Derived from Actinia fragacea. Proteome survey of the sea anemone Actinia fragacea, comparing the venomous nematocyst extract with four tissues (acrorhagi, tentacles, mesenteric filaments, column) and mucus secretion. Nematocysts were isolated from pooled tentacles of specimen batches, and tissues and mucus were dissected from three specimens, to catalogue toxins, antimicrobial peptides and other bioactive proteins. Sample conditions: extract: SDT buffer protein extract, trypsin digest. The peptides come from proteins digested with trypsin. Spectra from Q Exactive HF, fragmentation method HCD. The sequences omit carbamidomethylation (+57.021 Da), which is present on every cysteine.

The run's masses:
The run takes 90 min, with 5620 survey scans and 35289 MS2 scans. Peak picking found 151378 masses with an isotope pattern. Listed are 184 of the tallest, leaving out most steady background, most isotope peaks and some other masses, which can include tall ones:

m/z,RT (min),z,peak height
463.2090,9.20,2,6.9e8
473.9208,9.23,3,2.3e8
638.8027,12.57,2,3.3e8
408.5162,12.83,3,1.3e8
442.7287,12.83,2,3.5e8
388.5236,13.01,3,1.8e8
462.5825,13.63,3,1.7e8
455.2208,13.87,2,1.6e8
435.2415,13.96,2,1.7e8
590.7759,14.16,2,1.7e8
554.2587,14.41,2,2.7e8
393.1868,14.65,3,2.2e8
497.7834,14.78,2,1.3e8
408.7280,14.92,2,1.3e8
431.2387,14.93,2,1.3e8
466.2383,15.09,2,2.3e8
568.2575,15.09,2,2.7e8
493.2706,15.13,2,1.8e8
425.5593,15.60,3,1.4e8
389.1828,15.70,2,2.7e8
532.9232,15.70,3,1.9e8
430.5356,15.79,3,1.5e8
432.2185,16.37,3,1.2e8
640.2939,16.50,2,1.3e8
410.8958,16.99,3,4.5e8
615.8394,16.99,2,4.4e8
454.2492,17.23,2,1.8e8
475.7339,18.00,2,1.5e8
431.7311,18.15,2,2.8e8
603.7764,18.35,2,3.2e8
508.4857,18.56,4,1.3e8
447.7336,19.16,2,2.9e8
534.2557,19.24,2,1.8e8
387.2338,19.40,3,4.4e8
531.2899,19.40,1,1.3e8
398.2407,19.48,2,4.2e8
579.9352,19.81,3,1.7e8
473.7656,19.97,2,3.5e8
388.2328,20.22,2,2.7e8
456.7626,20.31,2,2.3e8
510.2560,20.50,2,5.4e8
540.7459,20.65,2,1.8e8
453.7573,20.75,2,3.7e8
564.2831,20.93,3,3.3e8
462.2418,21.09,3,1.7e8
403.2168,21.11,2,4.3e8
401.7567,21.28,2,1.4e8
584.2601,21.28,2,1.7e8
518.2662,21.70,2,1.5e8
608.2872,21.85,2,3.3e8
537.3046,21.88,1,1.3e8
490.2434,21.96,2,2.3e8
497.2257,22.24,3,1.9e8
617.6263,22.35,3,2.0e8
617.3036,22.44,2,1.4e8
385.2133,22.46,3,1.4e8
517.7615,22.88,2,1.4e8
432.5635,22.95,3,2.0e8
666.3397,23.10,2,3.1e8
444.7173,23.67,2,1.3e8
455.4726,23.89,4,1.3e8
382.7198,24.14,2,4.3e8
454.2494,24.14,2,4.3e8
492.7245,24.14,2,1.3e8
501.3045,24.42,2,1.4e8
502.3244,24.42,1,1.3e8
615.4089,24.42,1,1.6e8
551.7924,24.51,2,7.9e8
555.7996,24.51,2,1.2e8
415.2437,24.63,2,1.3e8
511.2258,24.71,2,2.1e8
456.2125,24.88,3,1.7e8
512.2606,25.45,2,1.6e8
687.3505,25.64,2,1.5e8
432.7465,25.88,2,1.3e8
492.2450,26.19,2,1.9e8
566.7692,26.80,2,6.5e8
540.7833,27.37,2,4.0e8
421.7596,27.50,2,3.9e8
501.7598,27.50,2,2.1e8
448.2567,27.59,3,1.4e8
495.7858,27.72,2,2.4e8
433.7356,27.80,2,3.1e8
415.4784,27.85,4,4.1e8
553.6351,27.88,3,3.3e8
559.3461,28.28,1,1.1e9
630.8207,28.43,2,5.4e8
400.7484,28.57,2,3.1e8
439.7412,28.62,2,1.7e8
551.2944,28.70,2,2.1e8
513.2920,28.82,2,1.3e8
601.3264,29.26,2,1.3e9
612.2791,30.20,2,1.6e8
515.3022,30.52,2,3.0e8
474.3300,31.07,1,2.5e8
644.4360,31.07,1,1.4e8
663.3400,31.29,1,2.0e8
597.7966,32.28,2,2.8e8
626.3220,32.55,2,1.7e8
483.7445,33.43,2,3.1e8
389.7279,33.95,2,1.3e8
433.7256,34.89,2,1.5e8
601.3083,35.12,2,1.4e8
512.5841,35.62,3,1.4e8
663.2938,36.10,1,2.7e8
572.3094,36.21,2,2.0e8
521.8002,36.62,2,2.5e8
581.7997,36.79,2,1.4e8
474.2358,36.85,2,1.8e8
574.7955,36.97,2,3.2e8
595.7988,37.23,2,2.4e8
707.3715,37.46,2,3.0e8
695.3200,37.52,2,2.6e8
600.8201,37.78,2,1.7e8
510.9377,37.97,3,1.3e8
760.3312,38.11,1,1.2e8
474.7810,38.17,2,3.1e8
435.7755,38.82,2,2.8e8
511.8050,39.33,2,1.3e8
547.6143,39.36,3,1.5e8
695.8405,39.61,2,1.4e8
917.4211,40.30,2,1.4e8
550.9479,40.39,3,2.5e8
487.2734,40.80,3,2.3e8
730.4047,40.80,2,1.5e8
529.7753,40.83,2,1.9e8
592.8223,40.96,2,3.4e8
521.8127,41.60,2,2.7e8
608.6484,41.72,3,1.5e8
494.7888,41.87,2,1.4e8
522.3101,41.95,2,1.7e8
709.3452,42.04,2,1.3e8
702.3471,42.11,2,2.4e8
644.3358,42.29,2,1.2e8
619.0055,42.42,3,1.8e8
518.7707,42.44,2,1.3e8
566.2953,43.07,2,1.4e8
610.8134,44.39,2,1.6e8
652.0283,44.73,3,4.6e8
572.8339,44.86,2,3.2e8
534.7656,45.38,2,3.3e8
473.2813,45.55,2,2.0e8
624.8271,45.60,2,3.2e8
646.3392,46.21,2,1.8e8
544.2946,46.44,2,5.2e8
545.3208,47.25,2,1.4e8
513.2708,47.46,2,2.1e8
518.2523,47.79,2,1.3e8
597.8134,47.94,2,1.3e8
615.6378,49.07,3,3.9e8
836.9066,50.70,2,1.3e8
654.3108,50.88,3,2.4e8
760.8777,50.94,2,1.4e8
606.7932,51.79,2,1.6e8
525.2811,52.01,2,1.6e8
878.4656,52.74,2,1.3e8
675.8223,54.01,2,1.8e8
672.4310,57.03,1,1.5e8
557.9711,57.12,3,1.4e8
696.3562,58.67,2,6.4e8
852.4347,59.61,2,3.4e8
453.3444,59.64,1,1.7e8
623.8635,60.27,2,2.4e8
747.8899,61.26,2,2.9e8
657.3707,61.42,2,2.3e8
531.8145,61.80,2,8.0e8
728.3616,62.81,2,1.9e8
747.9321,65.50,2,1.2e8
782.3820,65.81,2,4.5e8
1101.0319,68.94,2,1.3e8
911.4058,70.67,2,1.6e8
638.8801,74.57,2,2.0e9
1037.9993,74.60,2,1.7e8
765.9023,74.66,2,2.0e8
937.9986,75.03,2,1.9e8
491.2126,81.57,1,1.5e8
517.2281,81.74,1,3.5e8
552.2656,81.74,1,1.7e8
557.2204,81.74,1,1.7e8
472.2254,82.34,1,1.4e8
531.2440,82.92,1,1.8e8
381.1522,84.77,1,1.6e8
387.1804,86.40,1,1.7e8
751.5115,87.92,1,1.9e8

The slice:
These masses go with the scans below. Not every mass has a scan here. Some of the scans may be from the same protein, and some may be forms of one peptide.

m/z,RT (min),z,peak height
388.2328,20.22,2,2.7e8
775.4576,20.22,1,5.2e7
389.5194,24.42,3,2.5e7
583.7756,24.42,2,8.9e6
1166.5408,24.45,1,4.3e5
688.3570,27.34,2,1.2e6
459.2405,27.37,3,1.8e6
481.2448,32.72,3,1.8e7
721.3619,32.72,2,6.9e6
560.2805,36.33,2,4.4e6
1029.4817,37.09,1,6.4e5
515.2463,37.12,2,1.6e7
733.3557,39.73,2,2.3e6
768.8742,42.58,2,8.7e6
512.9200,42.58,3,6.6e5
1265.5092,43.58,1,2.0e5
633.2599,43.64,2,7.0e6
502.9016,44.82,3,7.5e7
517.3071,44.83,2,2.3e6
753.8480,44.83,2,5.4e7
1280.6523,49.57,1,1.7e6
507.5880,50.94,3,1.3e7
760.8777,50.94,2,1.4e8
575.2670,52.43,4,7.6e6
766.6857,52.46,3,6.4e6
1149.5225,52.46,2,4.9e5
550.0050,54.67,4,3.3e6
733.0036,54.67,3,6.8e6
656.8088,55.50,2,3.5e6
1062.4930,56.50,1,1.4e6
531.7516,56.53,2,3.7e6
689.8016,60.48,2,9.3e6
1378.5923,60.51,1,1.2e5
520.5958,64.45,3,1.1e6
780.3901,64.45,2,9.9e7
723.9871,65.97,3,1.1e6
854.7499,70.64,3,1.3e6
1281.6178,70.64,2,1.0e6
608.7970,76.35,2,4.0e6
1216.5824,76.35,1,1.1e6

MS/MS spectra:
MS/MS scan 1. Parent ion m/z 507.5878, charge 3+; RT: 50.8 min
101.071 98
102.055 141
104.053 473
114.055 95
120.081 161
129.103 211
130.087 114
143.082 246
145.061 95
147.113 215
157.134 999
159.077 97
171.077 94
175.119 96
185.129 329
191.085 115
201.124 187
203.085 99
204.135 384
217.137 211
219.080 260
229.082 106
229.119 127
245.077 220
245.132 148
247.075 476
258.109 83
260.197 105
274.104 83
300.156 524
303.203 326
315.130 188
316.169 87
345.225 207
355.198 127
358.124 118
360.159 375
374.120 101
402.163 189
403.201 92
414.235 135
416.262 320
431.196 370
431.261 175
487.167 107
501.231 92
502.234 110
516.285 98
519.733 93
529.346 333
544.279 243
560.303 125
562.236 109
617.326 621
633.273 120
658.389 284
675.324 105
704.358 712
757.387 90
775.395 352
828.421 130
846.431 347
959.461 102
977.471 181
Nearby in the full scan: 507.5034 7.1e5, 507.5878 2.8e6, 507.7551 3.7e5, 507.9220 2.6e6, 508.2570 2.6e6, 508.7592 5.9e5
Peak assignments: 157.134 is a2; 704.358 is y7; 617.326 is y6; 300.156 is b3; 247.075 is int DM; 104.053 is imm. M; 204.135 is y2; 360.159 is int LDM; 431.196 is b4; 775.395 is y8; 846.431 is y9; 185.129 is b2; 303.203 is y3; 219.080 is int DM-CO; 143.082 is int AA; 544.279 is b5; 147.113 is y1; 129.103 is y1-H2O; 217.137 is int MI-CO; 402.163 is int SGEQ; 315.130 is int GEQ; 201.124 is int LD-CO; 977.471 is y10; 431.261 is y4; 245.132 is int MI; 102.055 is imm. E; 414.235 is y4-NH3; 828.421 is y9-H2O; 229.119 is int LD; 560.303 is y5; 130.087 is y1-NH3; 675.324 is b6; 959.461 is y10-H2O; 203.085 is int MA; 516.285 is a5; 101.071 is imm. Q; 159.077 is int AS; 145.061 is int SG; 403.201 is a4; 757.387 is y8-H2O; 316.169 is int IMA; 258.109 is int EQ; 274.104 is int SGE
Likeliest peptide: ALDMIMAASGEQVGK, probability 0.99
From: Uncharacterized protein LOC116290938 (LOC116290938, A0A6P8HMQ5, Actinia tenebrosa)

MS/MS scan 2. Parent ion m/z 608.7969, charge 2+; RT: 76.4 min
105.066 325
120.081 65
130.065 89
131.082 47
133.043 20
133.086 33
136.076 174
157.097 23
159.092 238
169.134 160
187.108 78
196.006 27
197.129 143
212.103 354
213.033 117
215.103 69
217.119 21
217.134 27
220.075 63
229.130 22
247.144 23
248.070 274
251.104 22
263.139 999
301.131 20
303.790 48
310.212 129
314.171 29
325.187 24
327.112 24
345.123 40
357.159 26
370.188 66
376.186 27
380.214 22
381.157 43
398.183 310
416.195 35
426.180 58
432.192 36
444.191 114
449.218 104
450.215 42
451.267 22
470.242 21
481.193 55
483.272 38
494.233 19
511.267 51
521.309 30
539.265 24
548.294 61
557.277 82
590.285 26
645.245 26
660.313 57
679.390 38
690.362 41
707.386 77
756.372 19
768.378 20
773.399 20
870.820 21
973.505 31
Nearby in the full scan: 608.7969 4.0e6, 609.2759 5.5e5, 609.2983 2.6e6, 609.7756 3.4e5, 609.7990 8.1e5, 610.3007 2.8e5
Peak assignments: 263.139 is y2; 212.103 is int PN; 398.183 is int PNW; 248.070 is b2; 159.092 is imm. W; 169.134 is int PV-CO; 197.129 is int PV; 310.212 is int PVL; 444.191 is b4; 449.218 is y3; 557.277 is b5; 707.386 is int PVLPNW; 120.081 is imm. F; 220.075 is a2; 426.180 is b4-H2O; 660.313 is y5; 511.267 is int LPNW; 345.123 is b3; 416.195 is a4; 521.309 is int PVLPN; 357.159 is int CPV; 327.112 is b3-H2O; 325.187 is int LPN; 539.265 is b5-H2O; 470.242 is int CPVL; 301.131 is int NW; 133.043 is imm. C(cam); 773.399 is y6; 768.378 is b7; 756.372 is y6-NH3
Likeliest peptide: SCPVLPNWPF, probability 0.99
From: Uncharacterized protein LOC116290938 (LOC116290938, A0A6P8HMQ5, Actinia tenebrosa)

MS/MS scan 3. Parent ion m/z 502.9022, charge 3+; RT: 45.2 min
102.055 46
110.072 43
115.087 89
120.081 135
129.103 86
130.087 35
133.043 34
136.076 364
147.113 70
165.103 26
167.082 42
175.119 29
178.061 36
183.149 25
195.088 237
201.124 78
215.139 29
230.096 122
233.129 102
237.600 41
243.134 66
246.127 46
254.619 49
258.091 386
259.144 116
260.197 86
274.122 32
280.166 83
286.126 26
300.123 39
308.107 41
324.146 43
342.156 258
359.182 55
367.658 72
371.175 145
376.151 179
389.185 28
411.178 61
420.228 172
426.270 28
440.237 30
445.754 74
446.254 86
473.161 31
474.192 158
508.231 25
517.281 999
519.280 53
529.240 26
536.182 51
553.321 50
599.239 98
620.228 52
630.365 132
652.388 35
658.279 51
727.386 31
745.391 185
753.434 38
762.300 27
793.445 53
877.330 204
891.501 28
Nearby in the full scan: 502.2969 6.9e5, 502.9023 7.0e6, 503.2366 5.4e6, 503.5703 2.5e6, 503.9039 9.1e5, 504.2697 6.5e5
Peak assignments: 517.281 is y4; 258.091 is int CP; 136.076 is imm. Y; 342.156 is b3; 195.088 is b2; 877.330 is b7; 745.391 is y6; 376.151 is int PYD; 420.228 is y3; 371.175 is int IPC; 120.081 is imm. F; 630.365 is y5; 230.096 is int CP-CO; 259.144 is y4 2+; 599.239 is b5; 129.103 is y1-H2O; 260.197 is y2; 147.113 is y1; 536.182 is int CPYD; 246.127 is int CL-CO; 110.072 is imm. H; 324.146 is b3-H2O; 308.107 is int FC; 300.123 is b5 2+; 130.087 is y1-NH3; 133.043 is imm. C(cam); 274.122 is int CL; 727.386 is y6-H2O; 389.185 is y9 3+; 762.300 is b6
Likeliest peptide: GHFCPYDIPCLK, probability 0.99
From: Uncharacterized protein LOC116290938 (LOC116290938, A0A6P8HMQ5, Actinia tenebrosa)

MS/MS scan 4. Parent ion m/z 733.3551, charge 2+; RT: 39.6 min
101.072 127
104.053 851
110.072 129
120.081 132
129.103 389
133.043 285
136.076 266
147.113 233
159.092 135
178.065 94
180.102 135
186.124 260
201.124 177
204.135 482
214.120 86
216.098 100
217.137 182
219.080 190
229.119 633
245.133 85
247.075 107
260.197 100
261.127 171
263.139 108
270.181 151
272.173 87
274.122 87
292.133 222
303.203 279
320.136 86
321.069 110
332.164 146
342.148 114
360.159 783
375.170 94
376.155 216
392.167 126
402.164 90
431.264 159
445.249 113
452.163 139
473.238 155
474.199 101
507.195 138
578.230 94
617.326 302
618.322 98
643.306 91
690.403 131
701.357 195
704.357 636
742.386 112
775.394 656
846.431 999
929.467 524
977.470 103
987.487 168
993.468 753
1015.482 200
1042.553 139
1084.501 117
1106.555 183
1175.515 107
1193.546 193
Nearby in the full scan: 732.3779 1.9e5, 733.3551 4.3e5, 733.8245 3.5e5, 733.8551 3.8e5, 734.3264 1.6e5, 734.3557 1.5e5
Compared with scan 1, this peptide measures about 55.05 Da lighter. Shared peaks include scan 1's y1, y2, y3, y4, y6, y7, y8 and y9.
Peak assignments: 846.431 is y9; 104.053 is imm. M; 360.159 is b3; 993.468 is y10; 775.394 is y8; 704.357 is y7; 229.119 is b2; 929.467 is y10-CH4SO; 204.135 is y2; 129.103 is y1-H2O; 617.326 is y6; 303.203 is y3; 186.124 is y2-H2O; 147.113 is y1; 701.357 is precursor-CH4SO 2+; 219.080 is int M[Oxidation]A; 1106.555 is y11; 217.137 is int MI-CO; 201.124 is a2; 261.127 is int IM[Oxidation]; 431.264 is y4; 473.238 is b4; 332.164 is a3; 1042.553 is y11-CH4SO; 507.195 is int DMIM[Oxidation]; 101.072 is imm. Q; 392.167 is int MIM[Oxidation]; 342.148 is b3-H2O; 445.249 is a4; 247.075 is int DM; 216.098 is int ASG; 402.164 is int SGEQ; 245.133 is int MI
Likeliest peptide: LDMIM[Oxidation]AASGEQVGK, probability 0.99
From: Uncharacterized protein LOC116290938 (LOC116290938, A0A6P8HMQ5, Actinia tenebrosa)

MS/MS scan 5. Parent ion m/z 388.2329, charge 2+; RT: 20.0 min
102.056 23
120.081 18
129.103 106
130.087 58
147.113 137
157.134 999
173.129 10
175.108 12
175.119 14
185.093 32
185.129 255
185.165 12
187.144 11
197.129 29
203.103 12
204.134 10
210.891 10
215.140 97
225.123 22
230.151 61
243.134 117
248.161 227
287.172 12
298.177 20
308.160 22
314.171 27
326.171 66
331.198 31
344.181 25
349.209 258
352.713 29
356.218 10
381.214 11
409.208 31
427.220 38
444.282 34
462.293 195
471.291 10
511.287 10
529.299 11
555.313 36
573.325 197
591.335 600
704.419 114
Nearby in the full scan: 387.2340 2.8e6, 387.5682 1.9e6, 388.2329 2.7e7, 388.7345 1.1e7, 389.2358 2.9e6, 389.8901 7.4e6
Peak assignments: 157.134 is a2; 591.335 is y5; 349.209 is y3; 185.129 is b2; 248.161 is y2; 573.325 is y5-H2O; 462.293 is y4; 147.113 is y1; 243.134 is int LE; 704.419 is y6; 129.103 is y1-H2O; 215.140 is int LT; 326.171 is int ELT-H2O; 230.151 is y2-H2O; 130.087 is y1-NH3; 444.282 is y4-H2O; 185.093 is int TT-H2O; 331.198 is y3-H2O; 352.713 is y6 2+; 197.129 is int LT-H2O; 314.171 is b3; 344.181 is int ELT; 102.056 is imm. E; 225.123 is int LE-H2O; 175.108 is int TT-CO; 203.103 is int TT; 187.144 is int LT-CO; 356.218 is int LEL
Likeliest peptide: ALELTTK, probability 0.99
From: Uncharacterized protein LOC116290938 (LOC116290938, A0A6P8HMQ5, Actinia tenebrosa)

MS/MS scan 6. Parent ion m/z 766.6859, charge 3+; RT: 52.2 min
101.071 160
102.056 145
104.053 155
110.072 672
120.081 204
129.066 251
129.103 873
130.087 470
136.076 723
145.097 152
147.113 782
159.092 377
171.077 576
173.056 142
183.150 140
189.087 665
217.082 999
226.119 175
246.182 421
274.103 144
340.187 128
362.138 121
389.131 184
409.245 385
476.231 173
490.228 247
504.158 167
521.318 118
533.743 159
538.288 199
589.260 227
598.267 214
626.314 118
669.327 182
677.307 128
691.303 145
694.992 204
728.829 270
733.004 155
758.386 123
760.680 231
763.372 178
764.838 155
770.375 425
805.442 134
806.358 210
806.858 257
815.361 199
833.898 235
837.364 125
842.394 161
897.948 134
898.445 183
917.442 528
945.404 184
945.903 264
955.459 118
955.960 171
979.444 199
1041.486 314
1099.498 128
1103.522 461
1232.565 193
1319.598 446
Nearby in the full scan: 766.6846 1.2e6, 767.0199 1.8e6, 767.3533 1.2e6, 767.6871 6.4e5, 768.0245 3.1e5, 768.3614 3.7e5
Peak assignments: 217.082 is b2; 129.103 is y1-H2O; 147.113 is y1; 136.076 is imm. Y; 110.072 is imm. H; 189.087 is a2; 917.442 is y7; 130.087 is y1-NH3; 1103.522 is y8; 1319.598 is y10; 770.375 is y6; 246.182 is y2; 409.245 is y3; 159.092 is imm. W; 1041.486 is y17 2+; 728.829 is y11 2+; 945.903 is b16 2+ 13C; 806.858 is b14-H2O 2+ 13C; 490.228 is b9 2+; 833.898 is y13 2+; 760.680 is precursor-H2O 3+; 589.260 is b11-H2O 2+; 598.267 is b11 2+; 806.358 is b14-H2O 2+; 120.081 is imm. F; 815.361 is b14 2+; 979.444 is b9; 538.288 is y4; 1232.565 is y9; 945.404 is b16 2+; 389.131 is b4; 898.445 is y14 2+ 13C; 669.327 is y5; 955.960 is y15 2+ 13C; 504.158 is b5; 842.394 is b8; 533.743 is b10 2+; 733.004 is y18 3+; 764.838 is b13 2+; 104.053 is imm. M; 102.056 is imm. E; 691.303 is b12 2+; 274.103 is b3; 173.056 is int DG; 897.948 is y14 2+; 362.138 is int TME; 955.459 is y15 2+
Likeliest peptide: TDGDDKPIHSEWFTMEYVK, probability 0.99
From: Uncharacterized protein LOC116290938 (LOC116290938, A0A6P8HMQ5, Actinia tenebrosa)

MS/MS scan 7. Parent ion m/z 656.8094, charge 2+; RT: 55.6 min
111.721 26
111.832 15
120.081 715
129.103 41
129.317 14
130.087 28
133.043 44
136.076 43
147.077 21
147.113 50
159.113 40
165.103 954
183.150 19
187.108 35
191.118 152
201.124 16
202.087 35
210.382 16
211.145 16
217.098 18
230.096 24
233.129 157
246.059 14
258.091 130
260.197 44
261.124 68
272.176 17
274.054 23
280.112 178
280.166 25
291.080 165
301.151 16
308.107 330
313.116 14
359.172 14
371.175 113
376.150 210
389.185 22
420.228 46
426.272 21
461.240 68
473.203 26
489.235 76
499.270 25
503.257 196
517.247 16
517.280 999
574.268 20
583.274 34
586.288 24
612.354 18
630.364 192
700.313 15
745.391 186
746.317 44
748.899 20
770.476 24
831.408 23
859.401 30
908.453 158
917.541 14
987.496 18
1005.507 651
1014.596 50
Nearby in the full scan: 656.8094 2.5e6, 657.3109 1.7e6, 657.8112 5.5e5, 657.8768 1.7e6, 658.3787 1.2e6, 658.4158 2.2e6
Relative to scan 3, the neutral mass is about 194.08 Da lighter. The peaks in common include scan 3's y1, y2, y3, y4, y5 and y6.
Peak assignments: 517.280 is y4; 120.081 is imm. F; 1005.507 is y8; 308.107 is b2; 376.150 is int PYD; 503.257 is y8 2+; 630.364 is y5; 745.391 is y6; 280.112 is a2; 908.453 is y7; 233.129 is int PY-CO; 258.091 is int CP; 371.175 is int IPC; 489.235 is int PYDI; 261.124 is int PY; 147.113 is y1; 420.228 is y3; 133.043 is imm. C(cam); 746.317 is int PYDIPC; 260.197 is y2; 136.076 is imm. Y; 129.103 is y1-H2O; 583.274 is y9 2+; 130.087 is y1-NH3; 499.270 is y4-H2O; 586.288 is int PYDIP; 230.096 is int CP-CO; 574.268 is y9-H2O 2+; 183.150 is int IP-CO; 987.496 is y8-H2O; 211.145 is int IP
Likeliest peptide: FCPYDIPCLK, probability 0.99
From: Uncharacterized protein LOC116290938 (LOC116290938, A0A6P8HMQ5, Actinia tenebrosa)

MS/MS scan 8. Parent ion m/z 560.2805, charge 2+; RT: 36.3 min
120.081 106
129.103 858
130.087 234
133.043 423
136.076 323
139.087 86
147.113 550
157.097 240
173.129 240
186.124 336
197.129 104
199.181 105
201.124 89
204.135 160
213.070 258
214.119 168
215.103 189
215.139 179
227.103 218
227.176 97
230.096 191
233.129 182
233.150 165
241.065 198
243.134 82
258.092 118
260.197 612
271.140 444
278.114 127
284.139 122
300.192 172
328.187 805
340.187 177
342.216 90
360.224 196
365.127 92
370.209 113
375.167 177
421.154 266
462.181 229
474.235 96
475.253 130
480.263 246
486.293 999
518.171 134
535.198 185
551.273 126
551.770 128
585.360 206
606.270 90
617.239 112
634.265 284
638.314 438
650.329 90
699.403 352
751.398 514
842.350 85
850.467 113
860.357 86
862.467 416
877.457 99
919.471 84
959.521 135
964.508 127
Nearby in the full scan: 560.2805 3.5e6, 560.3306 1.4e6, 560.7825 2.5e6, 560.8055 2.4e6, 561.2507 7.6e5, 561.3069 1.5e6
Peak assignments: 486.293 is y4; 129.103 is y1-H2O; 260.197 is y2; 147.113 is y1; 133.043 is a1; 862.467 is y7; 699.403 is y6; 186.124 is int NV-CO; 136.076 is imm. Y; 634.265 is b5; 421.154 is b3; 480.263 is y8 2+; 130.087 is y1-NH3; 227.103 is int PE; 585.360 is y5; 230.096 is a2; 535.198 is b4; 215.139 is int EL-CO; 375.167 is int PYN; 340.187 is int PEL; 214.119 is int NV; 959.521 is y8; 518.171 is b4-NH3; 551.770 is precursor-NH3 2+; 278.114 is int YN; 551.273 is precursor-H2O 2+; 258.092 is b2; 617.239 is b5-NH3; 197.129 is int VP; 474.235 is int PYNV; 606.270 is a5; 860.357 is b7; 842.350 is b7-H2O; 243.134 is int EL
Likeliest peptide: CPYNVPELK, probability 0.99
From: Uncharacterized protein LOC116290938 (LOC116290938, A0A6P8HMQ5, Actinia tenebrosa)

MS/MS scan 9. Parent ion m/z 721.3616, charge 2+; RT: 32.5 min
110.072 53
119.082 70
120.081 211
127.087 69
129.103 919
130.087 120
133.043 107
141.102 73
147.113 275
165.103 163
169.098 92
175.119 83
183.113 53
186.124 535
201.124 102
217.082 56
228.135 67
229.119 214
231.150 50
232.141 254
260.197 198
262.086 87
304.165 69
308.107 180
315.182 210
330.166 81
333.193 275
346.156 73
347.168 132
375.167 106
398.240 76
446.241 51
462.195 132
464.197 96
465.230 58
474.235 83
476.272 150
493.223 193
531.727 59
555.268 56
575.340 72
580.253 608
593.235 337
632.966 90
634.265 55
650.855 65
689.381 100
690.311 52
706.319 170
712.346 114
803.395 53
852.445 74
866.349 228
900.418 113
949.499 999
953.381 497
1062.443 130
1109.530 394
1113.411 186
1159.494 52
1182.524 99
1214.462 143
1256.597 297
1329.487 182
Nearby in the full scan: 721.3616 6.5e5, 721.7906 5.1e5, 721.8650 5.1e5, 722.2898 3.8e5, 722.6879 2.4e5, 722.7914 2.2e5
Peak assignments: 949.499 is y8; 129.103 is y1-H2O; 186.124 is b2; 1109.530 is y9; 1256.597 is y10; 147.113 is y1; 333.193 is b3; 120.081 is imm. F; 315.182 is b3-H2O; 260.197 is y2; 493.223 is b4; 308.107 is int FC; 476.272 is y4; 130.087 is y1-NH3; 133.043 is imm. C(cam); 375.167 is int PYN; 689.381 is y6; 1182.524 is b10; 169.098 is b2-NH3; 474.235 is int PYNV; 330.166 is int SEL; 852.445 is y7; 575.340 is y5; 465.230 is a4; 217.082 is int SE; 555.268 is y9 2+; 690.311 is int PYNVSE
Likeliest peptide: GKFCPYNVSELK, probability 0.99
From: Uncharacterized protein LOC116290938 (LOC116290938, A0A6P8HMQ5, Actinia tenebrosa)

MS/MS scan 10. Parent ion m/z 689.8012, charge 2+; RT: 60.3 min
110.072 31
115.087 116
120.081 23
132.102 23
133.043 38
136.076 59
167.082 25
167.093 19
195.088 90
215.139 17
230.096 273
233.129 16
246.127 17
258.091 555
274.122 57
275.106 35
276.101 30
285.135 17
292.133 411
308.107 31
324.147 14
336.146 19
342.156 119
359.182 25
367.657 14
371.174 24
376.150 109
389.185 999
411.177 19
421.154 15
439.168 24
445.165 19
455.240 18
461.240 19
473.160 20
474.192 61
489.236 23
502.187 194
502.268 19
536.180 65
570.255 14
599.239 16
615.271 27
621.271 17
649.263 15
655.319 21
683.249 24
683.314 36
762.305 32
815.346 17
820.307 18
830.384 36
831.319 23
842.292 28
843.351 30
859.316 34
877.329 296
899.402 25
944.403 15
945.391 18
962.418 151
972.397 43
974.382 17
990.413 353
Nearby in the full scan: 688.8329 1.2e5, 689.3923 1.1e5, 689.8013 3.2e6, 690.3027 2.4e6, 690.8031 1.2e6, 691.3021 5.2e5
Against scan 3, the neutral mass is about 128.10 Da lighter. The peaks in common include that scan's b2, b3, b5, b6 and b7. Shifted by that mass: that scan's y2 to 132.102 (y1 here), y3 to 292.133 (y2 here), y4 to 389.185 (y3 here), y5 to 502.268 (y4 here).
Peak assignments: 389.185 is y3; 258.091 is int CP; 292.133 is y2; 990.413 is b8; 877.329 is b7; 230.096 is int CP-CO; 502.187 is b4; 962.418 is a8; 342.156 is b3; 376.150 is int PYD; 195.088 is b2; 536.180 is int CPYD; 474.192 is a4; 136.076 is imm. Y; 274.122 is y2-H2O; 972.397 is b8-H2O; 133.043 is imm. C(cam); 859.316 is b7-H2O; 762.305 is b6; 308.107 is int FC; 110.072 is imm. H; 371.174 is y3-H2O; 439.168 is b7 2+; 132.102 is y1; 120.081 is imm. F; 489.236 is int PYDI; 445.165 is int HFC; 167.093 is a2; 502.268 is y4; 285.135 is int HF; 599.239 is b5; 421.154 is int CPY; 324.147 is b3-H2O
Likeliest peptide: GHFCPYDIPCL, probability 0.99
From: Uncharacterized protein LOC116290938 (LOC116290938, A0A6P8HMQ5, Actinia tenebrosa)

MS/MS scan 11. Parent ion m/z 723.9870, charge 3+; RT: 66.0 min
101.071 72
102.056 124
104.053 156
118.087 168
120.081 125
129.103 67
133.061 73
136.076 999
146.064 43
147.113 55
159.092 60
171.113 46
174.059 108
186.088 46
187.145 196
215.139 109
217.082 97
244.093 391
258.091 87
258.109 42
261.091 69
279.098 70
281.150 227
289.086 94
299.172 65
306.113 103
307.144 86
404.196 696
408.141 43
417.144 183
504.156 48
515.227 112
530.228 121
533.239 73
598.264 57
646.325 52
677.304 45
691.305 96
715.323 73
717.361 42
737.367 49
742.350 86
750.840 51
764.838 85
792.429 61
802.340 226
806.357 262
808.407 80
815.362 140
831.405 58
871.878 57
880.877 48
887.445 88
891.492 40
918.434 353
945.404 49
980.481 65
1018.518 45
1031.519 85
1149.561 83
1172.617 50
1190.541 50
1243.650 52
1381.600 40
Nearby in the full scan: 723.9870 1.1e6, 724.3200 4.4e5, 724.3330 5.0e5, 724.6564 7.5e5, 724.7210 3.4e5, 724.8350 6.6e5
Relative to scan 6, the neutral mass is about 128.10 Da lighter. Recurring here: that scan's b2, b5, b11 2+, b12 2+, b13 2+, b14 2+ and b16 2+. Moved by the same mass: that scan's y2 to 118.087 (y1 here), y3 to 281.150 (y2 here).
Peak assignments: 136.076 is imm. Y; 806.357 is b14-H2O 2+; 281.150 is y2; 118.087 is y1; 104.053 is imm. M; 815.362 is b14 2+; 120.081 is imm. F; 102.056 is imm. E; 217.082 is b2; 691.305 is b12 2+; 764.838 is b13 2+; 159.092 is imm. W; 871.878 is b15-H2O 2+; 598.264 is b11 2+; 945.404 is b16 2+; 504.156 is b5; 880.877 is b15 2+; 1381.600 is b12
Likeliest peptide: TDGDDKPIHSEWFTMEYV, probability 0.99
From: Uncharacterized protein LOC116290938 (LOC116290938, A0A6P8HMQ5, Actinia tenebrosa)

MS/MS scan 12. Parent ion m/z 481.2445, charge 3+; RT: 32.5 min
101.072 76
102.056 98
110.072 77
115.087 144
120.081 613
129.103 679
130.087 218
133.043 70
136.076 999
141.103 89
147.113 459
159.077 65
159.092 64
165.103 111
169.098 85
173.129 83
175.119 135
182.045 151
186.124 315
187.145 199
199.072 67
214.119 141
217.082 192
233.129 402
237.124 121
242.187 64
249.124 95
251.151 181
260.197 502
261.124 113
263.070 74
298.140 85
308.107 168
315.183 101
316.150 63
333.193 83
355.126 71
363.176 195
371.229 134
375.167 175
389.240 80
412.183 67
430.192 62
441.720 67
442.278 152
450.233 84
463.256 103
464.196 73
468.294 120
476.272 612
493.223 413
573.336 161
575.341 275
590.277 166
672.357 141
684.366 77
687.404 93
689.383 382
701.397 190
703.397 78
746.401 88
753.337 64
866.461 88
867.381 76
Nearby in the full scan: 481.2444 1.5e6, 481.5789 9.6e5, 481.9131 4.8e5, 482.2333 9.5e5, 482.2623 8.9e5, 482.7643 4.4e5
The same neutral mass as scan 9, at another charge and at about the same time. The peaks in common include that scan's b2, b3, b4, y1, y2, y4, y5 and y6.
Peak assignments: 136.076 is imm. Y; 129.103 is y1-H2O; 120.081 is imm. F; 476.272 is y4; 260.197 is y2; 147.113 is y1; 493.223 is b4; 233.129 is int PY-CO; 689.383 is y6; 186.124 is b2; 575.341 is y5; 130.087 is y1-NH3; 217.082 is int SE; 375.167 is int PYN; 308.107 is int FC; 590.277 is b5; 672.357 is y6-NH3; 214.119 is int NV; 371.229 is y3-H2O; 261.124 is int PY; 315.183 is b3-H2O; 102.056 is imm. E; 169.098 is b2-NH3; 298.140 is int VSE-H2O; 333.193 is b3; 389.240 is y3; 867.381 is b7; 133.043 is imm. C(cam); 199.072 is int SE-H2O; 242.187 is y2-H2O; 753.337 is b6; 316.150 is int VSE; 430.192 is int NVSE
Likeliest peptide: GKFCPYNVSELK, probability 0.99
From: Uncharacterized protein LOC116290938 (LOC116290938, A0A6P8HMQ5, Actinia tenebrosa)

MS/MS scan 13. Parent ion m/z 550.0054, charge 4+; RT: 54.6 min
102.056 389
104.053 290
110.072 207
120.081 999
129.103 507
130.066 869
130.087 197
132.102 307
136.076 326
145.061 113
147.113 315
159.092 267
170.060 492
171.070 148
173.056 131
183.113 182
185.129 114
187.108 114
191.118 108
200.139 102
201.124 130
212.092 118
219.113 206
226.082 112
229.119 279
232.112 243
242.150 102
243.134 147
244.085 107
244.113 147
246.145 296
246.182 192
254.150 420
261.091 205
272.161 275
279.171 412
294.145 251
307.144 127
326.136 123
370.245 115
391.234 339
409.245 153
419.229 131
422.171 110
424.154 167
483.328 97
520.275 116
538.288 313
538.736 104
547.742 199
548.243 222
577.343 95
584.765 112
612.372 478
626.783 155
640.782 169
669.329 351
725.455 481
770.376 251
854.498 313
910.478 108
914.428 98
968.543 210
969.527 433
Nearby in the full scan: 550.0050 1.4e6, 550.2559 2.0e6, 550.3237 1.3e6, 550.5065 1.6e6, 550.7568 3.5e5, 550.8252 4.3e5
Against scan 6, the neutral mass is about 101.04 Da lighter. The peaks in common include scan 6's y1, y2, y3, y4, y5 and y6. Moved by the same mass, divided by the ion's charge: that scan's b3 to 173.056 (b2 here), b11 2+ to 547.742 (b10 2+ here), b12 2+ to 640.782 (b11 2+ here).
Peak assignments: 120.081 is imm. F; 129.103 is y1-H2O; 102.056 is imm. E; 669.329 is y5; 391.234 is y3-H2O; 136.076 is imm. Y; 147.113 is y1; 538.288 is y4; 104.053 is imm. M; 159.092 is imm. W; 770.376 is y6; 548.243 is b10 2+ 13C; 110.072 is imm. H; 547.742 is b10 2+; 130.087 is y1-NH3; 246.182 is y2; 640.782 is b11 2+; 424.154 is int MEY; 409.245 is y3; 173.056 is b2; 520.275 is y4-H2O; 145.061 is a2; 538.736 is b10-H2O 2+
Likeliest peptide: DGDDKPIHSEWFTMEYVK, probability 0.99
From: Uncharacterized protein LOC116290938 (LOC116290938, A0A6P8HMQ5, Actinia tenebrosa)

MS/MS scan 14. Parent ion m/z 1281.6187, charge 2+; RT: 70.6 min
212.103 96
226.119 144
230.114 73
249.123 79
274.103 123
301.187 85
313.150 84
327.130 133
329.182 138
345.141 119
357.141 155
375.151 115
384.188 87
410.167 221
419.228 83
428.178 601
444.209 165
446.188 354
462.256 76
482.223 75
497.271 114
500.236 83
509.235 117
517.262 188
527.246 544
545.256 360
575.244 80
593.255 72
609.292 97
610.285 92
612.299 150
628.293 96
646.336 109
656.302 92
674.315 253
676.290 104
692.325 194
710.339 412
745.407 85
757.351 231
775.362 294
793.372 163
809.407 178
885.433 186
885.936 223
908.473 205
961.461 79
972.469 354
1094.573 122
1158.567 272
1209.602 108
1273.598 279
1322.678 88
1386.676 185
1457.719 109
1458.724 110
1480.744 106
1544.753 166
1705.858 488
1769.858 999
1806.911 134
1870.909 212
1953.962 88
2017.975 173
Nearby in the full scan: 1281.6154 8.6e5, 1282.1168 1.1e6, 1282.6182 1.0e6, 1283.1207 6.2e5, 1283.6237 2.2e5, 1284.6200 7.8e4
Peak assignments: 428.178 is b5-H2O; 527.246 is b6-H2O; 545.256 is b6; 446.188 is b5; 775.362 is b8-H2O; 674.315 is b7-H2O; 692.325 is b7; 517.262 is a6; 793.372 is b8; 357.141 is b4-H2O; 612.299 is int PQSAID; 329.182 is int GTAV; 274.103 is b3; 345.141 is int DGTA; 375.151 is b4; 497.271 is int PQSAI; 212.103 is int GTA-H2O; 384.188 is int PQSA; 313.150 is int PQS; 419.228 is int TAVF; 230.114 is int GTA
Likeliest peptide: TDGTAVFTPQSAIDSVYVTMDDVK with an M+2 precursor, probability 0.90
From: Uncharacterized protein LOC116290938 (LOC116290938, A0A6P8HMQ5, Actinia tenebrosa)

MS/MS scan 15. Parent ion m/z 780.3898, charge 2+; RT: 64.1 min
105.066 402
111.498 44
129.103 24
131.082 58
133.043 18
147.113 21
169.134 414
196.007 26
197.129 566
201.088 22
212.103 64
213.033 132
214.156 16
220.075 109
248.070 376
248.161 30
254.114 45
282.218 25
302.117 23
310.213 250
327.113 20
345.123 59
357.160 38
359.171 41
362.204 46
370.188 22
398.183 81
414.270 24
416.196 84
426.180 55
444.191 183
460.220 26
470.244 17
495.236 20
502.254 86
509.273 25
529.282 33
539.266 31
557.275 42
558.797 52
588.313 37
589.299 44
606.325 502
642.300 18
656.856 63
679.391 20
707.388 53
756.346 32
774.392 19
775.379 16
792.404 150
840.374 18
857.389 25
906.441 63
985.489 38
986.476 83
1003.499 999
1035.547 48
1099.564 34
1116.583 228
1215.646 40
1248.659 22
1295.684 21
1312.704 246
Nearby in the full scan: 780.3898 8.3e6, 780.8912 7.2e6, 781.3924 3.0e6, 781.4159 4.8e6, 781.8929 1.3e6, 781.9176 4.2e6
Compared with scan 2, this peptide measures about 343.19 Da heavier. The peaks in common include scan 2's b2, b3, b4 and b5. Moved by the same mass: that scan's y2 to 606.325 (y5 here), y3 to 792.404 (y6 here), y5 to 1003.499 (y8 here), y6 to 1116.583 (y9 here).
Peak assignments: 1003.499 is y8; 197.129 is int PV; 606.325 is y5; 169.134 is int PV-CO; 248.070 is b2; 310.213 is int PVL; 1312.704 is y11; 1116.583 is y9; 444.191 is b4; 792.404 is y6; 220.075 is a2; 502.254 is y8 2+; 416.196 is a4; 986.476 is y8-NH3; 398.183 is int PNW; 212.103 is int PN; 656.856 is y11 2+; 906.441 is y7; 345.123 is b3; 426.180 is b4-H2O; 707.388 is int PVLPNW; 558.797 is y9 2+; 362.204 is y3; 589.299 is y5-NH3; 557.275 is b5; 359.171 is int PFN; 1215.646 is y10; 357.160 is int CPV; 985.489 is y8-H2O; 588.313 is y5-H2O; 1099.564 is y9-NH3; 529.282 is a5; 756.346 is int PNWPFN; 539.266 is b5-H2O; 248.161 is y2; 460.220 is int PFNT; 509.273 is y4; 129.103 is y1-H2O; 1295.684 is y11-NH3; 147.113 is y1; 327.113 is b3-H2O; 495.236 is int PNWP; 774.392 is y6-H2O; 642.300 is int PNWPF; 133.043 is imm. C(cam); 470.244 is int CPVL; 775.379 is y6-NH3
Likeliest peptide: SCPVLPNWPFNTK, probability 0.99
From: Uncharacterized protein LOC116290938 (LOC116290938, A0A6P8HMQ5, Actinia tenebrosa)

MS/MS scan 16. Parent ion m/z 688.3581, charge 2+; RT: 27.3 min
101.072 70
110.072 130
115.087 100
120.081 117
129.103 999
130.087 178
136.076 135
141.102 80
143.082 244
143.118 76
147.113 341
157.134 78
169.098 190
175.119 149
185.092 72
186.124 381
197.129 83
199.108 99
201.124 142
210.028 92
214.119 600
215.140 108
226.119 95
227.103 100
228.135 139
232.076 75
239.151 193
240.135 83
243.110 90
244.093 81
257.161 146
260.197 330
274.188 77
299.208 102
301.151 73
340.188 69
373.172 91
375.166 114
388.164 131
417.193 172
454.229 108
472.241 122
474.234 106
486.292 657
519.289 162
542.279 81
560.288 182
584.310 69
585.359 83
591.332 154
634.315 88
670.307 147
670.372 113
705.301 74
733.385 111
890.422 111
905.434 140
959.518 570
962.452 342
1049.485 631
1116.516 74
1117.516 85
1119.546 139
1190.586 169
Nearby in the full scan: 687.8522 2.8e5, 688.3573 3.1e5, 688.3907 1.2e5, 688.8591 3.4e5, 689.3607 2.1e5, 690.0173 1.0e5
Relative to scan 8, the neutral mass is about 256.16 Da heavier. The peaks in common include that scan's y1, y2, y4, y5 and y8. Shifted by that mass: scan 8's b5 to 890.422 (b8 here), b7 to 1116.516 (b10 here).
Peak assignments: 129.103 is y1-H2O; 486.292 is y4; 959.518 is y8; 186.124 is b2; 147.113 is y1; 260.197 is y2; 239.151 is b3-H2O; 169.098 is b2-NH3; 130.087 is y1-NH3; 417.193 is b4; 1190.586 is y10; 257.161 is b3; 1119.546 is y9; 136.076 is imm. Y; 375.166 is int PYN; 890.422 is b8; 474.234 is int PYNV; 1117.516 is b10 13C; 585.359 is y5; 240.135 is b3-NH3; 1116.516 is b10; 340.188 is int PEL
Likeliest peptide: GKACPYNVPELK, probability 0.99
From: Uncharacterized protein LOC116290938 (LOC116290938, A0A6P8HMQ5, Actinia tenebrosa)

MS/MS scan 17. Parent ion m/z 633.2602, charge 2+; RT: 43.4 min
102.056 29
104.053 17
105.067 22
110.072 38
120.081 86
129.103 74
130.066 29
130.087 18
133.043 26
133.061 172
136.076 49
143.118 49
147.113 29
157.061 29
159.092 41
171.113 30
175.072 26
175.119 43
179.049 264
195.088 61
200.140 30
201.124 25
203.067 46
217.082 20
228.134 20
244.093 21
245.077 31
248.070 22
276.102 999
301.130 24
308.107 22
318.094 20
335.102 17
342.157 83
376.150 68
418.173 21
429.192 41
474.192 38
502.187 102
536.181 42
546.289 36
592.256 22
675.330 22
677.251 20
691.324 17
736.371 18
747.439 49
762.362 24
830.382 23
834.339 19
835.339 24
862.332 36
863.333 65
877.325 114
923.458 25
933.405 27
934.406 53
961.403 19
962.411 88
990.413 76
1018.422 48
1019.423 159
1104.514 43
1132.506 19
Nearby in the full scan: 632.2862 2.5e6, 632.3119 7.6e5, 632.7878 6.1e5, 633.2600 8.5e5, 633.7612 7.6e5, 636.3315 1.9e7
Against scan 10, this peptide measures about 113.08 Da lighter. Shared peaks include that scan's b2, b3, b4, b7 and b8. Moved by the same mass: that scan's y2 to 179.049 (y1 here), y3 to 276.102 (y2 here).
Peak assignments: 276.102 is y2; 179.049 is y1; 877.325 is b7; 502.187 is b4; 120.081 is imm. F; 342.157 is b3; 990.413 is b8; 376.150 is int PYD; 195.088 is b2; 136.076 is imm. Y; 536.181 is int CPYD; 474.192 is a4; 110.072 is imm. H; 133.043 is imm. C(cam); 308.107 is int FC
Likeliest peptide: GHFCPYDIPC, probability 0.99
From: Uncharacterized protein LOC116290938 (LOC116290938, A0A6P8HMQ5, Actinia tenebrosa)

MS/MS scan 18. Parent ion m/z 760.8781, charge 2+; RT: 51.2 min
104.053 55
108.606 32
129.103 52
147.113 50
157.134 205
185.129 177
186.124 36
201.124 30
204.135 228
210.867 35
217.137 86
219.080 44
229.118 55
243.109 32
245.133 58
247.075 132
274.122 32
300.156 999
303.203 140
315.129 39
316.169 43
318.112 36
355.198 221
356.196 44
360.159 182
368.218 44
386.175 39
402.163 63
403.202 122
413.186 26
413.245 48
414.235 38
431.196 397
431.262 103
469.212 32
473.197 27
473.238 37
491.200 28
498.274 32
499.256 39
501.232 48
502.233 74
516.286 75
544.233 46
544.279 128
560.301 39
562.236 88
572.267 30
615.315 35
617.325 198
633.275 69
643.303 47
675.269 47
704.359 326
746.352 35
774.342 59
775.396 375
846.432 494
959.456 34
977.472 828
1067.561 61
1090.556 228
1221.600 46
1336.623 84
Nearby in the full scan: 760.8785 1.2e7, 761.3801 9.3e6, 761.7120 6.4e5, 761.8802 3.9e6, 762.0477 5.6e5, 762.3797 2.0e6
Same neutral mass as scan 1, in a different charge state and at about the same time. Shared peaks include scan 1's y3, y4, y5, y6, y7, y8, y9 and y10.
Peak assignments: 300.156 is b3; 977.472 is y10; 846.432 is y9; 431.196 is b4; 775.396 is y8; 704.359 is y7; 204.135 is y2; 1090.556 is y11; 157.134 is a2; 617.325 is y6; 360.159 is int LDM; 185.129 is b2; 303.203 is y3; 247.075 is int DM; 544.279 is b5; 403.202 is a4; 431.262 is y4; 217.137 is int MI-CO; 1336.623 is y13; 516.286 is a5; 402.163 is int SGEQ; 245.133 is int MI; 229.118 is int LD; 104.053 is imm. M; 129.103 is y1-H2O; 147.113 is y1; 1221.600 is y12; 219.080 is int DM-CO; 316.169 is int IMA; 560.301 is y5; 315.129 is int GEQ; 414.235 is y4-NH3; 186.124 is y2-H2O; 746.352 is b7; 959.456 is y10-H2O; 274.122 is int MAA; 201.124 is int LD-CO; 491.200 is int DMIM; 413.186 is b4-H2O
Likeliest peptide: ALDMIMAASGEQVGK, probability 0.99
From: Uncharacterized protein LOC116290938 (LOC116290938, A0A6P8HMQ5, Actinia tenebrosa)

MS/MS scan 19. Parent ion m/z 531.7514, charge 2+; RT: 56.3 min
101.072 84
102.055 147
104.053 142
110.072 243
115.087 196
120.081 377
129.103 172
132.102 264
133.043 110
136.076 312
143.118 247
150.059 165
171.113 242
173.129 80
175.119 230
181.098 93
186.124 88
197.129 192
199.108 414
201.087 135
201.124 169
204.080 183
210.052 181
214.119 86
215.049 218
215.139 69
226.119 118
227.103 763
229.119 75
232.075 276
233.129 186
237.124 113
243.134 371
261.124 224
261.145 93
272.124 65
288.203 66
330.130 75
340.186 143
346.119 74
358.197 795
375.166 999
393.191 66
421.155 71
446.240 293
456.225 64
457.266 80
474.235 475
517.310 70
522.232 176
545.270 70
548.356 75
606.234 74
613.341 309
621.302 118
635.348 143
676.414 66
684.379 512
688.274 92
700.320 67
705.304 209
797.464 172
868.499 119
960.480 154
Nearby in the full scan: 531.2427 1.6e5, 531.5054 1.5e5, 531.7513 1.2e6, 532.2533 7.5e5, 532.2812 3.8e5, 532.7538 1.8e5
Peak assignments: 375.166 is int PYN; 358.197 is y3; 474.235 is int PYNV; 243.134 is y2-H2O; 136.076 is imm. Y; 232.075 is b2; 132.102 is y1; 705.304 is b6; 204.080 is a2; 102.055 is imm. E; 340.186 is y3-H2O; 133.043 is imm. C(cam); 261.145 is y2; 688.274 is b6-NH3; 457.266 is y4; 606.234 is b5; 421.155 is int CPY
Likeliest peptide: ACPYNVPEL, probability 0.99
From: Uncharacterized protein LOC116290938 (LOC116290938, A0A6P8HMQ5, Actinia tenebrosa)

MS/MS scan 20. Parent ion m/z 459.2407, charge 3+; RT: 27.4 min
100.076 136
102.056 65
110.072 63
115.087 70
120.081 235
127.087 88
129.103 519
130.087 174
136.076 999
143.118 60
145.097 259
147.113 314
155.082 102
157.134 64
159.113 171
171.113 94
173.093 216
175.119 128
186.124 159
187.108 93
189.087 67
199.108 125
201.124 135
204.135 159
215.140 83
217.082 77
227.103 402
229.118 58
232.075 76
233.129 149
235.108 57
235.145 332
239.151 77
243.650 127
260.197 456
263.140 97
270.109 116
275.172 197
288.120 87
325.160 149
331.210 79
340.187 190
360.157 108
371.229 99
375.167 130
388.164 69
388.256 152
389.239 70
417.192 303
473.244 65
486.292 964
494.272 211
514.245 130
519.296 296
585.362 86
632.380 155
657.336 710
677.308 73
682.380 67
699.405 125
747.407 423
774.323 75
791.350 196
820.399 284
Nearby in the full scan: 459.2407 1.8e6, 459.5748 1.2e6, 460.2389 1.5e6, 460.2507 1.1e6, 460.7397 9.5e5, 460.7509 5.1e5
Same neutral mass as scan 16, in a different charge state and at about the same time. The peaks in common include scan 16's b2, b4, y1, y2, y4 and y5.
Peak assignments: 136.076 is imm. Y; 486.292 is y4; 129.103 is y1-H2O; 260.197 is y2; 147.113 is y1; 417.192 is b4; 791.350 is b7; 340.187 is int PEL; 130.087 is y1-NH3; 186.124 is b2; 375.167 is int PYN; 514.245 is b5; 243.650 is y4 2+; 699.405 is y6; 371.229 is y3-H2O; 585.362 is y5; 239.151 is b3-H2O; 774.323 is b7-NH3; 677.308 is b6; 389.239 is y3; 682.380 is y6-NH3; 102.056 is imm. E
Likeliest peptide: GKACPYNVPELK, probability 0.99
From: Uncharacterized protein LOC116290938 (LOC116290938, A0A6P8HMQ5, Actinia tenebrosa)

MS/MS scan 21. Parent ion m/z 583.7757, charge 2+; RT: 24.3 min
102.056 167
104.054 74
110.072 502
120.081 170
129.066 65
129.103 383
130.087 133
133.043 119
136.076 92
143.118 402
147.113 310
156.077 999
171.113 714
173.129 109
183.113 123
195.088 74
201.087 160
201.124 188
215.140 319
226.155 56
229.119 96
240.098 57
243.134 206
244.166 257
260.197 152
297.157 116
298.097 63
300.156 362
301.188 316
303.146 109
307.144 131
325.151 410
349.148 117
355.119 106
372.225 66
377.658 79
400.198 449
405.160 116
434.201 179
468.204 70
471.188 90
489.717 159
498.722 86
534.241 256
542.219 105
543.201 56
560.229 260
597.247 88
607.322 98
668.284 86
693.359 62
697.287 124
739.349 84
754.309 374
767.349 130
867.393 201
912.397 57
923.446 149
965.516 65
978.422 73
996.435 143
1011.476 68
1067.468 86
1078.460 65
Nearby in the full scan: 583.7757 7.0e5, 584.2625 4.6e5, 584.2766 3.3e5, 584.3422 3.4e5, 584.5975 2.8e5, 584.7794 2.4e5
Peak assignments: 156.077 is y1; 171.113 is b2; 110.072 is imm. H; 400.198 is y3; 143.118 is a2; 754.309 is y6; 300.156 is b3; 215.140 is int EL-CO; 560.229 is y4; 534.241 is y9 2+; 243.134 is int EL; 867.393 is y7; 434.201 is y7 2+; 120.081 is imm. F; 102.056 is imm. E; 201.087 is int AE; 489.717 is y8-H2O 2+; 996.435 is y8; 767.349 is b7; 697.287 is y5; 133.043 is imm. C(cam); 349.148 is y5 2+; 405.160 is int CPF; 303.146 is y2; 355.119 is int GHC; 542.219 is y4-H2O; 607.322 is b6; 498.722 is y8 2+; 1067.468 is y9; 377.658 is y6 2+; 195.088 is int GH; 978.422 is y8-H2O; 468.204 is int LGHC; 1011.476 is b9; 298.097 is int HC
Likeliest peptide: VAELGHCPFH, probability 0.99
From: Uncharacterized protein LOC116290938 (LOC116290938, A0A6P8HMQ5, Actinia tenebrosa)

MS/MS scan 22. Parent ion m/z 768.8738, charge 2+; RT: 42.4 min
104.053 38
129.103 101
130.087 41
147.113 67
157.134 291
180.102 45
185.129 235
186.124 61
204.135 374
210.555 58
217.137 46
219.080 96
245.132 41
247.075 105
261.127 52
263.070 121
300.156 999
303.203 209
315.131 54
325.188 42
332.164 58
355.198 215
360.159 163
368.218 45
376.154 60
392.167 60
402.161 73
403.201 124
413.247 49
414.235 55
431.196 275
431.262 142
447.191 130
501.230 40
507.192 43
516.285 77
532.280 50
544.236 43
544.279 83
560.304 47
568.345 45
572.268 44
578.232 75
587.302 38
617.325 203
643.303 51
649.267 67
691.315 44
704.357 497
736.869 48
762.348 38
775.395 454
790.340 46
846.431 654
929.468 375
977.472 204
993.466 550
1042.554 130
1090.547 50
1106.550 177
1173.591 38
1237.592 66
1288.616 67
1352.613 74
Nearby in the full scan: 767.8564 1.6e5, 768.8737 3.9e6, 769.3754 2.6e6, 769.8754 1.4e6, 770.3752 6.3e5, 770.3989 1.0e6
Against scan 18, this peptide measures about 15.99 Da heavier. The peaks in common include scan 18's y2, y3, y4, y5, y6, y7, y8 and y9. Moved by the same mass: scan 18's b7 to 762.348, y10 to 993.466, y11 to 1106.550, y12 to 1237.592, y13 to 1352.613.
Peak assignments: 300.156 is b3; 846.431 is y9; 993.466 is y10; 704.357 is y7; 775.395 is y8; 929.468 is y10-CH4SO; 204.135 is y2; 157.134 is a2; 431.196 is b4; 185.129 is b2; 303.203 is y3; 617.325 is y6; 1106.550 is y11; 360.159 is int LDM; 431.262 is y4; 1042.554 is y11-CH4SO; 403.201 is a4; 247.075 is int DM; 129.103 is y1-H2O; 219.080 is int M[Oxidation]A; 544.279 is b5; 516.285 is a5; 1352.613 is y13; 402.161 is int SGEQ; 147.113 is y1; 1288.616 is y13-CH4SO; 1237.592 is y12; 186.124 is y2-H2O; 392.167 is int MIM[Oxidation]; 332.164 is int IM[Oxidation]A; 414.235 is y4-NH3; 315.131 is int GEQ; 261.127 is int IM[Oxidation]; 736.869 is precursor-CH4SO 2+; 560.304 is y5; 217.137 is int MI-CO; 691.315 is b6; 507.192 is int DMIM[Oxidation]; 245.132 is int MI; 130.087 is y1-NH3; 762.348 is b7; 104.053 is imm. M; 1173.591 is y12-CH4SO
Likeliest peptide: ALDMIM[Oxidation]AASGEQVGK, probability 0.99
From: Uncharacterized protein LOC116290938 (LOC116290938, A0A6P8HMQ5, Actinia tenebrosa)

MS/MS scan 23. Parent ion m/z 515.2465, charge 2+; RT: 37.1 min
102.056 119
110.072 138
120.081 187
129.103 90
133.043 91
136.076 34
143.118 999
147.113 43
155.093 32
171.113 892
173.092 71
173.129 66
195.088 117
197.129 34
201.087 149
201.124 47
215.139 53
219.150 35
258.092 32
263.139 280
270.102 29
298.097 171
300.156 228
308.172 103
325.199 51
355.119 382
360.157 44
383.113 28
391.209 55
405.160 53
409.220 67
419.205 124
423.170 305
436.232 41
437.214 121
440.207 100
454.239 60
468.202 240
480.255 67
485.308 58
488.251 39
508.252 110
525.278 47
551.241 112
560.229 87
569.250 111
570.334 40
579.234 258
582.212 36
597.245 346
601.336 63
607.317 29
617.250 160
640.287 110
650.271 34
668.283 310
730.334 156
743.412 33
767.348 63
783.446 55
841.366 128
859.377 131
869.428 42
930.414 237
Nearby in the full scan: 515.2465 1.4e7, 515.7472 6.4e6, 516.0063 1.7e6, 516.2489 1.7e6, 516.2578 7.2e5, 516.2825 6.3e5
Relative to scan 21, this peptide measures about 137.06 Da lighter. Recurring here: that scan's b2, b3, b6 and b7. Moved by the same mass: that scan's y3 to 263.139 (y2 here), y4 to 423.170 (y3 here), y5 to 560.229 (y4 here), y6 to 617.250 (y5 here), y7 to 730.334 (y6 here).
Peak assignments: 143.118 is a2; 171.113 is b2; 355.119 is int GHC; 423.170 is y3; 263.139 is y2; 468.202 is int LGHC; 930.414 is y8; 300.156 is b3; 120.081 is imm. F; 298.097 is int HC; 617.250 is y5; 730.334 is y6; 201.087 is int AE; 110.072 is imm. H; 859.377 is y7; 841.366 is y7-H2O; 437.214 is int ELGH; 102.056 is imm. E; 195.088 is int GH; 308.172 is int LGH; 133.043 is imm. C(cam); 560.229 is y4; 173.092 is int AE-CO; 767.348 is b7; 405.160 is y3-H2O; 258.092 is int CP; 607.317 is b6; 270.102 is int HC-CO
Likeliest peptide: VAELGHCPF, probability 0.99
From: Uncharacterized protein LOC116290938 (LOC116290938, A0A6P8HMQ5, Actinia tenebrosa)

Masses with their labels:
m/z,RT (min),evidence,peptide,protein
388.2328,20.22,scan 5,ALELTTK,Uncharacterized protein LOC116290938 (A0A6P8HMQ5)
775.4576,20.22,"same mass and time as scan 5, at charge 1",ALELTTK,Uncharacterized protein LOC116290938 (A0A6P8HMQ5)
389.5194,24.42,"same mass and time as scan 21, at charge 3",VAELGHCPFH,Uncharacterized protein LOC116290938 (A0A6P8HMQ5)
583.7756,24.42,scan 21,VAELGHCPFH,Uncharacterized protein LOC116290938 (A0A6P8HMQ5)
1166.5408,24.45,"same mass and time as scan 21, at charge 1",VAELGHCPFH,Uncharacterized protein LOC116290938 (A0A6P8HMQ5)
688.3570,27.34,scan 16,GKACPYNVPELK,Uncharacterized protein LOC116290938 (A0A6P8HMQ5)
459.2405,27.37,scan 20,GKACPYNVPELK,Uncharacterized protein LOC116290938 (A0A6P8HMQ5)
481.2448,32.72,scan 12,GKFCPYNVSELK,Uncharacterized protein LOC116290938 (A0A6P8HMQ5)
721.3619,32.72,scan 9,GKFCPYNVSELK,Uncharacterized protein LOC116290938 (A0A6P8HMQ5)
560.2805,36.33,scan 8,CPYNVPELK,Uncharacterized protein LOC116290938 (A0A6P8HMQ5)
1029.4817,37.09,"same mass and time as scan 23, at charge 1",VAELGHCPF,Uncharacterized protein LOC116290938 (A0A6P8HMQ5)
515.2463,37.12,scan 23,VAELGHCPF,Uncharacterized protein LOC116290938 (A0A6P8HMQ5)
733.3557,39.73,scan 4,LDMIM[Oxidation]AASGEQVGK,Uncharacterized protein LOC116290938 (A0A6P8HMQ5)
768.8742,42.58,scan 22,ALDMIM[Oxidation]AASGEQVGK,Uncharacterized protein LOC116290938 (A0A6P8HMQ5)
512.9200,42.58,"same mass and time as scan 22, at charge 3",ALDMIM[Oxidation]AASGEQVGK,Uncharacterized protein LOC116290938 (A0A6P8HMQ5)
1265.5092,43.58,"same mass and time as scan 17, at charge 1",GHFCPYDIPC,Uncharacterized protein LOC116290938 (A0A6P8HMQ5)
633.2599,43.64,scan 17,GHFCPYDIPC,Uncharacterized protein LOC116290938 (A0A6P8HMQ5)
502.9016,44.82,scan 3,GHFCPYDIPCLK,Uncharacterized protein LOC116290938 (A0A6P8HMQ5)
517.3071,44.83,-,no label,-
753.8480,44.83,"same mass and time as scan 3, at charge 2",GHFCPYDIPCLK,Uncharacterized protein LOC116290938 (A0A6P8HMQ5)
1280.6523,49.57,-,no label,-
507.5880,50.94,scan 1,ALDMIMAASGEQVGK,Uncharacterized protein LOC116290938 (A0A6P8HMQ5)
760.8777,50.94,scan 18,ALDMIMAASGEQVGK,Uncharacterized protein LOC116290938 (A0A6P8HMQ5)
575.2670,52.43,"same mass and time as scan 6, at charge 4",TDGDDKPIHSEWFTMEYVK,Uncharacterized protein LOC116290938 (A0A6P8HMQ5)
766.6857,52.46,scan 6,TDGDDKPIHSEWFTMEYVK,Uncharacterized protein LOC116290938 (A0A6P8HMQ5)
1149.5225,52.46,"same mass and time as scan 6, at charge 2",TDGDDKPIHSEWFTMEYVK,Uncharacterized protein LOC116290938 (A0A6P8HMQ5)
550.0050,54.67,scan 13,DGDDKPIHSEWFTMEYVK,Uncharacterized protein LOC116290938 (A0A6P8HMQ5)
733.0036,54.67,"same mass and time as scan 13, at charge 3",DGDDKPIHSEWFTMEYVK,Uncharacterized protein LOC116290938 (A0A6P8HMQ5)
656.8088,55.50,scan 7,FCPYDIPCLK,Uncharacterized protein LOC116290938 (A0A6P8HMQ5)
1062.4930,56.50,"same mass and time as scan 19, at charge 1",ACPYNVPEL,Uncharacterized protein LOC116290938 (A0A6P8HMQ5)
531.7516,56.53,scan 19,ACPYNVPEL,Uncharacterized protein LOC116290938 (A0A6P8HMQ5)
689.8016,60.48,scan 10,GHFCPYDIPCL,Uncharacterized protein LOC116290938 (A0A6P8HMQ5)
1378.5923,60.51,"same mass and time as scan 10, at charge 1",GHFCPYDIPCL,Uncharacterized protein LOC116290938 (A0A6P8HMQ5)
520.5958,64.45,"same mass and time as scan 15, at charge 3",SCPVLPNWPFNTK,Uncharacterized protein LOC116290938 (A0A6P8HMQ5)
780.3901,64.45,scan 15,SCPVLPNWPFNTK,Uncharacterized protein LOC116290938 (A0A6P8HMQ5)
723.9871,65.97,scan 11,TDGDDKPIHSEWFTMEYV,Uncharacterized protein LOC116290938 (A0A6P8HMQ5)
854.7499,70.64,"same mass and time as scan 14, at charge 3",TDGTAVFTPQSAIDSVYVTMDDVK with an M+2 precursor,Uncharacterized protein LOC116290938 (A0A6P8HMQ5)
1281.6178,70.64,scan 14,TDGTAVFTPQSAIDSVYVTMDDVK with an M+2 precursor,Uncharacterized protein LOC116290938 (A0A6P8HMQ5)
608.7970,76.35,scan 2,SCPVLPNWPF,Uncharacterized protein LOC116290938 (A0A6P8HMQ5)
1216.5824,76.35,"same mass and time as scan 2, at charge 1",SCPVLPNWPF,Uncharacterized protein LOC116290938 (A0A6P8HMQ5)

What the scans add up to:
- Scans 1, 2, 3, 4, 5, 6, 7, 8, 9, 10, 11, 12, 13, 14, 15, 16, 17, 18, 19, 20, 21, 22 and 23: 19 peptides of Uncharacterized protein LOC116290938 (LOC116290938, A0A6P8HMQ5, Actinia tenebrosa). These scans cover residues 93-129, 138-149, 193-199, 205-214, 249-260, 304-318, 333-351 and 360-371 of its 676 residues.